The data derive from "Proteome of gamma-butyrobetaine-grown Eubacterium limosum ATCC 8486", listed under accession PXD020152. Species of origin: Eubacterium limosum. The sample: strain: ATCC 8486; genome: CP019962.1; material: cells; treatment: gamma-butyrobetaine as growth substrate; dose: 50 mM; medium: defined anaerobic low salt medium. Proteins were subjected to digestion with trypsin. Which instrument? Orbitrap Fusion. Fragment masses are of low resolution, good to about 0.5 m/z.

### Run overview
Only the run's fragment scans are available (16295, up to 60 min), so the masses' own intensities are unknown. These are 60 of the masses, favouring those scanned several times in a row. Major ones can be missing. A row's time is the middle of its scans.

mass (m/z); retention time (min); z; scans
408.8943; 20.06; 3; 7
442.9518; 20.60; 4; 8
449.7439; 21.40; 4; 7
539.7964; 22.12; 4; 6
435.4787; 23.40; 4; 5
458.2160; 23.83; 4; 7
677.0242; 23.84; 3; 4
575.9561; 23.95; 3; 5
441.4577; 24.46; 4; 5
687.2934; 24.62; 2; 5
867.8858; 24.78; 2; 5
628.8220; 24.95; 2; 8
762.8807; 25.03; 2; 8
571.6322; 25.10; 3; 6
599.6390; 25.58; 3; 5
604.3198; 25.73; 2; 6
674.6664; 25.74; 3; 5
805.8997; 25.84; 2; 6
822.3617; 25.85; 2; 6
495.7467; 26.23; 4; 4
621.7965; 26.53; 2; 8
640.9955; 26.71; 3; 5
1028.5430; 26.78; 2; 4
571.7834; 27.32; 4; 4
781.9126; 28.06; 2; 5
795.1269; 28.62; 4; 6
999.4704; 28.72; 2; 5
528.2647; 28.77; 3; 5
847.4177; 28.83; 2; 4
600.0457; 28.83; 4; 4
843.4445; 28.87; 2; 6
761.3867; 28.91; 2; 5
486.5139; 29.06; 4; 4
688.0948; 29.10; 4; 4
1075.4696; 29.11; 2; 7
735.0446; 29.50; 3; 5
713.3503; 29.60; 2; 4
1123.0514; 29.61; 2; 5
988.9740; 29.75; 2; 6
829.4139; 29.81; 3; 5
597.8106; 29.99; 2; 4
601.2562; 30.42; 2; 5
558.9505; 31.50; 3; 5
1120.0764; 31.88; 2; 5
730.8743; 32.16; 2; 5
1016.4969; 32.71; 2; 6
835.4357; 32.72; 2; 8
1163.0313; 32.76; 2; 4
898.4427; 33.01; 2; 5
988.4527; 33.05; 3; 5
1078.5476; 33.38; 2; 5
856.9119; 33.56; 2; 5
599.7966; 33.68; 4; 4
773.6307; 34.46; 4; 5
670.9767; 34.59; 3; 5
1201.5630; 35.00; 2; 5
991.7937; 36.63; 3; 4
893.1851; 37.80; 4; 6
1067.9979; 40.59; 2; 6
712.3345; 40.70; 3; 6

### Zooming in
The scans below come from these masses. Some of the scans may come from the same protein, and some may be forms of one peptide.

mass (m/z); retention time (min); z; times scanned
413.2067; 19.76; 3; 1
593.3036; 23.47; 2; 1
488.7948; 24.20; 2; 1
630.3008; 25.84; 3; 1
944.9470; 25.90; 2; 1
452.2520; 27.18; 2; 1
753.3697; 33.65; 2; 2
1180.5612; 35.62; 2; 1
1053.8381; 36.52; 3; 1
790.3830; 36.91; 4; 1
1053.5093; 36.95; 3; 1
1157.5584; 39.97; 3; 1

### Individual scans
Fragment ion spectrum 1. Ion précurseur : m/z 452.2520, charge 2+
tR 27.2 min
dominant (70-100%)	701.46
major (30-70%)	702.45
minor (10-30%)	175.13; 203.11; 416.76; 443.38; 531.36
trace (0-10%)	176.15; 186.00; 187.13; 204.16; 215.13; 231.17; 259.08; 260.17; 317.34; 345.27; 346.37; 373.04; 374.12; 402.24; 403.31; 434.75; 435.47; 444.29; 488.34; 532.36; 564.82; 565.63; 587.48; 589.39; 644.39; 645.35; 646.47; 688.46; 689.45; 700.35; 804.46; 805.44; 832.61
Candidate: AMGIDVIGK (prob. 99%)
Interpreted peaks:
- 175.13: a(2)
- 187.13: y(2)-NH3
- 203.11: b(2)
- 204.16: y(2)
- 260.17: b(3)
- 345.27: a(4)
- 416.76: y(8)^2
- 443.38: p-H2O^2
- 531.36: y(5)
- 532.36: y(5) 13C
- 644.39: y(6)
- 700.35: b(7)
- 701.46: y(7)
- 702.45: y(7) 13C

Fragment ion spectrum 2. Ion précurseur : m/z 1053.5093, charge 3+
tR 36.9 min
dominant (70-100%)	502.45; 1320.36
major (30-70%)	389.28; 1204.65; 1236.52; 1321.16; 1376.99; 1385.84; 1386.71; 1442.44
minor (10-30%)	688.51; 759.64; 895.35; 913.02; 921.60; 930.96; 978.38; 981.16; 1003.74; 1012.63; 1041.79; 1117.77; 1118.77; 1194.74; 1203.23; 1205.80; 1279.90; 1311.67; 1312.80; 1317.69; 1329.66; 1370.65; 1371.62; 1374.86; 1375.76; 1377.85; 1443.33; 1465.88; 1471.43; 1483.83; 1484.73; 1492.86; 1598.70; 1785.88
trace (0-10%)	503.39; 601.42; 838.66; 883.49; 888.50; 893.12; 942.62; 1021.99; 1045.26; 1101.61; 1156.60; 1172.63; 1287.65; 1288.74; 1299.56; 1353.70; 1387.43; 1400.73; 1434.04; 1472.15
Candidate: TVDPNNLEETDAALDWGLSNDEASVIITR (prob. 99%)
Interpreted peaks:
- 389.28: y(3)
- 502.45: y(4)
- 503.39: y(4) 13C
- 601.42: y(5)
- 688.51: y(6)
- 759.64: y(7)
- 838.66: y(15)^2
- 883.49: b(8)
- 888.50: y(8)
- 893.12: b(16)^2
- 895.35: y(16)^2
- 921.60: b(17)^2 or y(17)-H2O^2
- 930.96: y(17)^2
- 978.38: b(18)^2
- 1003.74: y(9)
- 1012.63: b(19)-H2O^2 or b(9)
- 1117.77: y(10)
- 1118.77: y(10) 13C
- 1203.23: y(22)^2
- 1204.65: y(11)
- 1205.80: y(11) 13C
- 1236.52: b(23)^2
- 1279.90: b(24)^2
- 1299.56: b(12)
- 1317.69: y(12)
- 1320.36: b(25)-H2O^2
- 1353.70: b(13)-NH3
- 1370.65: b(13)
- 1371.62: b(13) 13C
- 1374.86: y(13)
- 1375.76: y(13) 13C
- 1376.99: b(26)-H2O^2
- 1385.84: b(26)^2
- 1442.44: b(27)^2
- 1483.83: b(14) or b(28)-H2O^2
- 1492.86: b(28)^2
- 1598.70: b(15)

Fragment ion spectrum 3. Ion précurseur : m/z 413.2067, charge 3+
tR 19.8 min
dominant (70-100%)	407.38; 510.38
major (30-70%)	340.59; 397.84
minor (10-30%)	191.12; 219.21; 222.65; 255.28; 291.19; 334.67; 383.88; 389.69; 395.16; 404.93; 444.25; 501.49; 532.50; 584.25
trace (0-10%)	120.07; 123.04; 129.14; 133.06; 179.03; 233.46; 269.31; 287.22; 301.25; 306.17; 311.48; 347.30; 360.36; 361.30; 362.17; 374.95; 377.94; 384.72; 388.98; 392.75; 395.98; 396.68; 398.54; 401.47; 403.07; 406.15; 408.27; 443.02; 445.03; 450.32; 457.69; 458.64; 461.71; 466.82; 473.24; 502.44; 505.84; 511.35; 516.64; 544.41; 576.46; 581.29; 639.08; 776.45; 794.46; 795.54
Candidate: AFSHTIHPGDR (prob. 99%)
Interpreted peaks:
- 120.07: imm F
- 191.12: a(2)
- 219.21: b(2)
- 291.19: y(5)^2
- 306.17: b(3)
- 340.59: y(9)^3
- 347.30: y(3)
- 397.84: b(7)^2
- 407.38: p-H2O^3
- 444.25: y(4)
- 466.82: y(8)^2
- 501.49: y(9)-H2O^2
- 510.38: y(9)^2
- 532.50: b(10)^2
- 544.41: b(5)
- 581.29: y(5)
- 584.25: y(10)^2
- 794.46: b(7)

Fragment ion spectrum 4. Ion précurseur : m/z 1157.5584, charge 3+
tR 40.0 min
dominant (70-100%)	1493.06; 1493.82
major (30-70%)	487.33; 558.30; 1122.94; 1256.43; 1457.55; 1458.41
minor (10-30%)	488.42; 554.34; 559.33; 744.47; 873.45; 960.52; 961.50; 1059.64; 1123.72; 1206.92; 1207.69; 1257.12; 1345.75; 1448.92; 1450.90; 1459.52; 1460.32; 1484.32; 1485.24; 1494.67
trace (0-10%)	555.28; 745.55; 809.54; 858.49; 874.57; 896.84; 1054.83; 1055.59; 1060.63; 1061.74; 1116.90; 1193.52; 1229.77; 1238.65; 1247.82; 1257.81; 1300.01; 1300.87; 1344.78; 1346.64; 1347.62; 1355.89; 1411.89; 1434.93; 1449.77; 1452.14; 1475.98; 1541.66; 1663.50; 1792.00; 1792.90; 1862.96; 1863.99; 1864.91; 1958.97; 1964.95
Candidate: FATAYPGTPSTEILENVATYDGIVSEWAPNEK (prob. 90%)
Interpreted peaks:
- 487.33: y(4)
- 488.42: y(4) 13C
- 554.34: b(5)
- 558.30: y(5)
- 559.33: y(5) 13C
- 744.47: y(6)
- 745.55: y(6) 13C
- 809.54: b(8)
- 873.45: y(7)
- 874.57: y(7) 13C
- 960.52: y(8)
- 961.50: y(8) 13C
- 1059.64: y(9)
- 1060.63: y(9) 13C
- 1206.92: b(23)^2
- 1229.77: y(11)
- 1256.43: b(24)^2
- 1300.01: b(25)^2
- 1344.78: y(12)
- 1457.55: b(27)^2
- 1493.06: b(28)^2
- 1541.66: b(29)^2
- 1792.00: b(17)
- 1792.90: b(17) 13C
- 1862.96: b(18)

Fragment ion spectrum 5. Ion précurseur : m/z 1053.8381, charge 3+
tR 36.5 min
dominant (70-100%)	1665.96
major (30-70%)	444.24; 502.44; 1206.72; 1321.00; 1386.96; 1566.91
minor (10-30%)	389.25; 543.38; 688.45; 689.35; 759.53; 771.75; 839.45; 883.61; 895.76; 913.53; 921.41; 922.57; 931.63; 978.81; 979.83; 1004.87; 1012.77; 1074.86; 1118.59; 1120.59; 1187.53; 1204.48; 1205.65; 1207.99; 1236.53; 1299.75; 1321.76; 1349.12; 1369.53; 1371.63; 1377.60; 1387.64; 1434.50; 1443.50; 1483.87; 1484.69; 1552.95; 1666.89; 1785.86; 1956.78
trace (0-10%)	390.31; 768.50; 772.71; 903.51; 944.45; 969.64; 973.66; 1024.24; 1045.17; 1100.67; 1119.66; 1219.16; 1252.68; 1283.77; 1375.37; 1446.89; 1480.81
Relative to scan 2, the neutral mass is about 0.99 Da heavier. The peaks in common include scan 2's b(8), b(12), b(23)^2, y(3), y(4), y(7) and y(16)^2.
Candidate: TVDPNNLEETDAALDWGLSN[+0.9840]DEASVIITR (prob. 80%) / another sequence or form (prob. 20%)
Interpreted peaks:
- 389.25: y(3)
- 502.44: y(4)
- 688.45: y(6) or y(13)^2
- 759.53: y(7)
- 883.61: b(8)
- 895.76: y(16)^2
- 921.41: b(17)^2
- 1012.77: b(19)-H2O^2
- 1024.24: y(19)^2
- 1074.86: y(20)^2
- 1100.67: y(10)-H2O
- 1118.59: y(10)
- 1119.66: y(10) 13C
- 1205.65: y(11)
- 1236.53: b(23)^2
- 1299.75: b(12)
- 1321.00: b(25)-H2O^2
- 1483.87: b(14)

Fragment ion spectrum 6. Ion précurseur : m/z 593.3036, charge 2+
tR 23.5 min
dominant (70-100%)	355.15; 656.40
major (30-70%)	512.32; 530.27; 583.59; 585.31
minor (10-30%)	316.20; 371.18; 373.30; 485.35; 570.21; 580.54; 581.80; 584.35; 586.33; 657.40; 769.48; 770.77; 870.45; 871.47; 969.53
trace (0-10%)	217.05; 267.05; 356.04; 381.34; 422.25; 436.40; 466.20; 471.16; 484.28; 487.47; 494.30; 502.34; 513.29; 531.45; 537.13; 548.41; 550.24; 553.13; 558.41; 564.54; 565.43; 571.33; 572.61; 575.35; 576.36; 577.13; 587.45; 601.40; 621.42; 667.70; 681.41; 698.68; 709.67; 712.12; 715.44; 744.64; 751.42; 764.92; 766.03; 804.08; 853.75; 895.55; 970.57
Candidate: SEVTIAPDPEK (prob. 50%) / SEVTLAPDPEK (prob. 50%)
These differ only by I and L, which have the same mass.
Interpreted peaks, assuming the first:
- 217.05: b(2)
- 316.20: b(3)
- 373.30: y(3)
- 471.16: y(4)-NH3
- 485.35: y(9)^2
- 502.34: a(5)
- 512.32: b(5)-H2O
- 513.29: b(5)-H2O 13C
- 530.27: b(5)
- 531.45: b(5) 13C
- 585.31: y(5)
- 586.33: y(5) 13C
- 601.40: b(6)
- 656.40: y(6)
- 657.40: y(6) 13C
- 751.42: y(7)-H2O
- 769.48: y(7)
- 870.45: y(8)
- 871.47: y(8) 13C
- 969.53: y(9)
- 970.57: y(9) 13C

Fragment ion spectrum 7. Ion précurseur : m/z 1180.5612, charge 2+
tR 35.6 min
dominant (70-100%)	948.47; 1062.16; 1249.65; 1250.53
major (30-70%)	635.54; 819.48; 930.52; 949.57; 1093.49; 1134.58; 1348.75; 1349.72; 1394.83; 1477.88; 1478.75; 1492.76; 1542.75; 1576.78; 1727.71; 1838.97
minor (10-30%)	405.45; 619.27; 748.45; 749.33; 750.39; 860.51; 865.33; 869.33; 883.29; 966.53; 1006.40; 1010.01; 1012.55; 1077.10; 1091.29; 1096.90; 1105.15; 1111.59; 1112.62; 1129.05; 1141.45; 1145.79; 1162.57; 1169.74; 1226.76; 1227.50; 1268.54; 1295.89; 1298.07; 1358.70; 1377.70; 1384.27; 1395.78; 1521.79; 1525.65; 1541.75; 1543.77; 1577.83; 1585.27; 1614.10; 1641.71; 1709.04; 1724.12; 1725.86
Candidate: SYVTADFVEVDSVEALTETER (prob. 99%)
Interpreted peaks:
- 405.45: y(3)
- 619.27: b(6)-H2O
- 635.54: y(5)
- 748.45: y(6)
- 819.48: y(7)
- 865.33: b(8)-H2O
- 930.52: y(8)-H2O
- 948.47: y(8)
- 949.57: y(8) 13C
- 1012.55: b(9)
- 1093.49: b(10)-H2O
- 1111.59: b(10)
- 1112.62: b(10) 13C
- 1134.58: y(10)
- 1226.76: b(11)
- 1249.65: y(11)
- 1250.53: y(11) 13C
- 1348.75: y(12)
- 1477.88: y(13)
- 1478.75: y(13) 13C
- 1541.75: b(14)
- 1576.78: y(14)
- 1577.83: y(14) 13C
- 1725.86: b(16)
- 1838.97: y(16)

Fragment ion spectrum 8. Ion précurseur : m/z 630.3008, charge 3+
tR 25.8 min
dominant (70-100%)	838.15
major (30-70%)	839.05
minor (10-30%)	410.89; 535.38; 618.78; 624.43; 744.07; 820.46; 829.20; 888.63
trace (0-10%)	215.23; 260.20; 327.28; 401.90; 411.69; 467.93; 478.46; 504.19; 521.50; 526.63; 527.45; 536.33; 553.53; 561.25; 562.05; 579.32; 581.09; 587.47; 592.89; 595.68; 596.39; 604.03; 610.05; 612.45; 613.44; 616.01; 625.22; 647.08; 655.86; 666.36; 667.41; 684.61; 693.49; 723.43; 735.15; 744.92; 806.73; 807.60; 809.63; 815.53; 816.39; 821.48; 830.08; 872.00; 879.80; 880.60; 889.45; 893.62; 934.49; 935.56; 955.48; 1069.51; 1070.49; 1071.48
Candidate: ITGMTGHQENPGSGFDLK (prob. 99%)
Interpreted peaks:
- 215.23: b(2)
- 260.20: y(2)
- 410.89: y(8)^2
- 478.46: b(9)^2
- 535.38: b(10)^2
- 579.32: y(5)
- 596.39: y(11)^2
- 612.45: b(12)^2
- 624.43: p-H2O^3
- 666.36: y(6)
- 667.41: y(6) 13C
- 693.49: y(13)^2
- 723.43: y(7)
- 744.07: y(14)^2
- 809.63: y(15)^2
- 815.53: b(16)^2
- 820.46: y(8)
- 821.48: y(8) 13C
- 829.20: y(16)-H2O^2 or y(16)-NH3^2
- 838.15: y(16)^2
- 888.63: y(17)^2
- 934.49: y(9)
- 935.56: y(9) 13C
- 955.48: b(9)
- 1069.51: b(10)
- 1070.49: b(10) 13C

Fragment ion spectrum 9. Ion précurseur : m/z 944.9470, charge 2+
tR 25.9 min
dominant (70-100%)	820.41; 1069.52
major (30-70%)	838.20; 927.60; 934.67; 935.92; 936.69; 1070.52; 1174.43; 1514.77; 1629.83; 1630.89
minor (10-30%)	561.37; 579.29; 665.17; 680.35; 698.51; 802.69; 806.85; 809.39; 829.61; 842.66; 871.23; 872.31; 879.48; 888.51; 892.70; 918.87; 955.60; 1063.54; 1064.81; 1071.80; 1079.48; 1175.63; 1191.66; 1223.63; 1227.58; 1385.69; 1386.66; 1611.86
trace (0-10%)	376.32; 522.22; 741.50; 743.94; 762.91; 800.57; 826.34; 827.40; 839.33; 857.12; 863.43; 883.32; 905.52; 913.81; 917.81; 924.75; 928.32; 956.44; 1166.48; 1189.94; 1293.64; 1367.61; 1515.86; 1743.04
Same neutral mass as scan 8, in a different charge state and at about the same time. The peaks in common include that scan's b(9), b(10), y(5), y(8), y(9), y(14)^2, y(16)^2 and y(17)^2.
Candidate: ITGMTGHQENPGSGFDLK (prob. 99%)
Interpreted peaks:
- 522.22: y(4)
- 561.37: b(6)
- 579.29: y(5)
- 665.17: y(12)^2
- 680.35: b(7)-H2O
- 698.51: b(7)
- 743.94: y(14)^2
- 800.57: y(15)-H2O^2
- 809.39: b(8)-NH3 or y(15)^2
- 820.41: y(8)
- 826.34: b(8)
- 838.20: y(16)^2
- 879.48: y(17)-H2O^2
- 888.51: y(17)^2
- 934.67: y(9)
- 935.92: p-H2O^2
- 955.60: b(9)
- 956.44: b(9) 13C
- 1063.54: y(10)
- 1069.52: b(10)
- 1070.52: b(10) 13C
- 1166.48: b(11)
- 1191.66: y(11)
- 1223.63: b(12)
- 1293.64: b(13)-NH3
- 1385.69: y(13)
- 1386.66: y(13) 13C
- 1514.77: b(15)
- 1515.86: b(15) 13C
- 1611.86: b(16)-H2O
- 1629.83: b(16)
- 1630.89: b(16) 13C
- 1743.04: b(17)

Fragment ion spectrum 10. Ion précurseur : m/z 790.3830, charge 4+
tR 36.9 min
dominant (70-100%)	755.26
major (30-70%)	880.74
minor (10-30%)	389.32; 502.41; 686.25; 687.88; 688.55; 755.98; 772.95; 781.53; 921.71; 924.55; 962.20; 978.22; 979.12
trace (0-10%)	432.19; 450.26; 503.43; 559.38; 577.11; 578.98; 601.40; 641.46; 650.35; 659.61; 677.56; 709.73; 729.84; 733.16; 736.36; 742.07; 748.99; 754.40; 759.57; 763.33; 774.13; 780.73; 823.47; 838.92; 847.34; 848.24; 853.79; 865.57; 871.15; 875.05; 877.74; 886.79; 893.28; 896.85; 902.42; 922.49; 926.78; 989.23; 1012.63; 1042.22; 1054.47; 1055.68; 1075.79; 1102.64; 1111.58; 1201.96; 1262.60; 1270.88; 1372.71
Same neutral mass as scan 2, in a different charge state and at about the same time. Recurring here: scan 2's b(16)^2, b(18)^2, y(3), y(4), y(5), y(6) and y(7).
Candidate: TVDPNNLEETDAALDWGLSNDEASVIITR (prob. 90%)
Interpreted peaks:
- 389.32: y(3)
- 502.41: y(4)
- 503.43: y(4) 13C
- 559.38: y(10)^2
- 601.40: y(5)
- 641.46: b(6)
- 659.61: y(12)^2
- 687.88: y(13)^2
- 688.55: y(6)
- 736.36: b(7)-H2O
- 754.40: b(7)
- 759.57: y(7)
- 780.73: y(14)^2
- 893.28: b(16)^2
- 921.71: b(17)^2 or y(17)-H2O^2
- 978.22: b(18)^2

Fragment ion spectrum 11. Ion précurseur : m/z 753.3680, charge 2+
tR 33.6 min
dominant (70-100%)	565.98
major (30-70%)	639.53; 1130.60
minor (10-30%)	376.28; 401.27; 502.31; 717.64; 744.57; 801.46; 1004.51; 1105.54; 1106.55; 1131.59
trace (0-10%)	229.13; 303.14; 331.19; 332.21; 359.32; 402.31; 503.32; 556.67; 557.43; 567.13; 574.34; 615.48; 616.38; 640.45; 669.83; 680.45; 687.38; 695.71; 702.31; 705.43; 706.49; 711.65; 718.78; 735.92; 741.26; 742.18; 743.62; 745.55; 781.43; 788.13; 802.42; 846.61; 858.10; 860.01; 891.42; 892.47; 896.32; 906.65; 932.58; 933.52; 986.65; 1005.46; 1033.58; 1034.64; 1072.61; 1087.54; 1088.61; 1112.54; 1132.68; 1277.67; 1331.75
Candidate: DLFPTMGELTPER (prob. 99%)
Interpreted peaks:
- 229.13: b(2)
- 376.28: b(3)
- 401.27: y(3)
- 402.31: y(3) 13C
- 502.31: y(4)
- 503.32: y(4) 13C
- 565.98: y(10)^2
- 574.34: b(5)
- 615.48: y(5)
- 616.38: y(5) 13C
- 639.53: y(11)^2
- 687.38: b(6)-H2O
- 705.43: b(6)
- 706.49: b(6) 13C
- 801.46: y(7)
- 802.42: y(7) 13C
- 891.42: b(8)
- 892.47: b(8) 13C
- 932.58: y(8)
- 933.52: y(8) 13C
- 986.65: b(9)-H2O
- 1004.51: b(9)
- 1005.46: b(9) 13C
- 1087.54: b(10)-H2O
- 1088.61: b(10)-H2O 13C
- 1105.54: b(10)
- 1106.55: b(10) 13C
- 1130.60: y(10)
- 1131.59: y(10) 13C
- 1277.67: y(11)

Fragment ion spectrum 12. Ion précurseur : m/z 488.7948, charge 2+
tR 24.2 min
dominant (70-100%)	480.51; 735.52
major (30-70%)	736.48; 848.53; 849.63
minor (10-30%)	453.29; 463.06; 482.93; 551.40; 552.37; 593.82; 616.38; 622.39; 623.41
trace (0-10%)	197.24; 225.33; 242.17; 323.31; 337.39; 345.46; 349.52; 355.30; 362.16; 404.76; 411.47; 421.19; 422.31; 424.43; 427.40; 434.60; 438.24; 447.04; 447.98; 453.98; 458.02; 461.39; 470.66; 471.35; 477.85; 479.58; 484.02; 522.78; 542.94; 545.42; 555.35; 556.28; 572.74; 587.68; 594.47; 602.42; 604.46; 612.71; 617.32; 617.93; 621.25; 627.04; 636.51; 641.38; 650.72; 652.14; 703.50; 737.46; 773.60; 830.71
Candidate: KLIAEFAGK (prob. 99%)
Interpreted peaks:
- 225.33: b(2)-NH3
- 242.17: b(2)
- 337.39: b(3)-H2O
- 355.30: b(3)
- 422.31: y(4)
- 551.40: y(5)
- 555.35: b(5)
- 604.46: y(6)-H2O
- 622.39: y(6)
- 623.41: y(6) 13C
- 735.52: y(7)
- 736.48: y(7) 13C
- 773.60: b(7)
- 848.53: y(8)
- 849.63: y(8) 13C

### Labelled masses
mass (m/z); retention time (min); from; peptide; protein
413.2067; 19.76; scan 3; AFSHTIHPGDR; dut
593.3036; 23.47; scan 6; SEVTIAPDPEK (I or L uncertain); Indolepyruvate oxidoreductase subunit IorA (A0AAC9W4A9)
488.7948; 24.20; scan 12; KLIAEFAGK; Indolepyruvate oxidoreductase subunit IorA (A0AAC9W4A9)
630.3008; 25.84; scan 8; ITGMTGHQENPGSGFDLK; Indolepyruvate oxidoreductase subunit IorA (A0AAC9W4A9)
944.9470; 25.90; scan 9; ITGMTGHQENPGSGFDLK; Indolepyruvate oxidoreductase subunit IorA (A0AAC9W4A9)
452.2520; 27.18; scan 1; AMGIDVIGK; Indolepyruvate oxidoreductase subunit IorA (A0AAC9W4A9)
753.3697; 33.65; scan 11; DLFPTMGELTPER; Indolepyruvate oxidoreductase subunit IorA (A0AAC9W4A9)
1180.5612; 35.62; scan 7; SYVTADFVEVDSVEALTETER; dut
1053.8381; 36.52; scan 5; TVDPNNLEETDAALDWGLSN[+0.9840]DEASVIITR (uncertain); Indolepyruvate oxidoreductase subunit IorA (A0AAC9W4A9), if the peptide is right
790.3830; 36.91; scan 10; TVDPNNLEETDAALDWGLSNDEASVIITR; Indolepyruvate oxidoreductase subunit IorA (A0AAC9W4A9)
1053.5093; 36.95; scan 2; TVDPNNLEETDAALDWGLSNDEASVIITR; Indolepyruvate oxidoreductase subunit IorA (A0AAC9W4A9)
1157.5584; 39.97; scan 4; FATAYPGTPSTEILENVATYDGIVSEWAPNEK; Indolepyruvate oxidoreductase subunit IorA (A0AAC9W4A9)

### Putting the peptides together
- Scans 1, 2, 4, 6, 8, 9, 10, 11 and 12: 7 peptides of Indolepyruvate oxidoreductase subunit IorA (B2M23_17045, A0AAC9W4A9). These scans cover residues 22-53, 263-271, 291-312, 321-331, 443-460 and 483-511 of its 594 residues. Scan 5 may belong here too.
- Scans 3 and 7: 2 peptides of Deoxyuridine 5'-triphosphate nucleotidohydrolase (dut, A0AAC9QX30). These scans cover residues 101-111 and 119-139 of its 149 residues.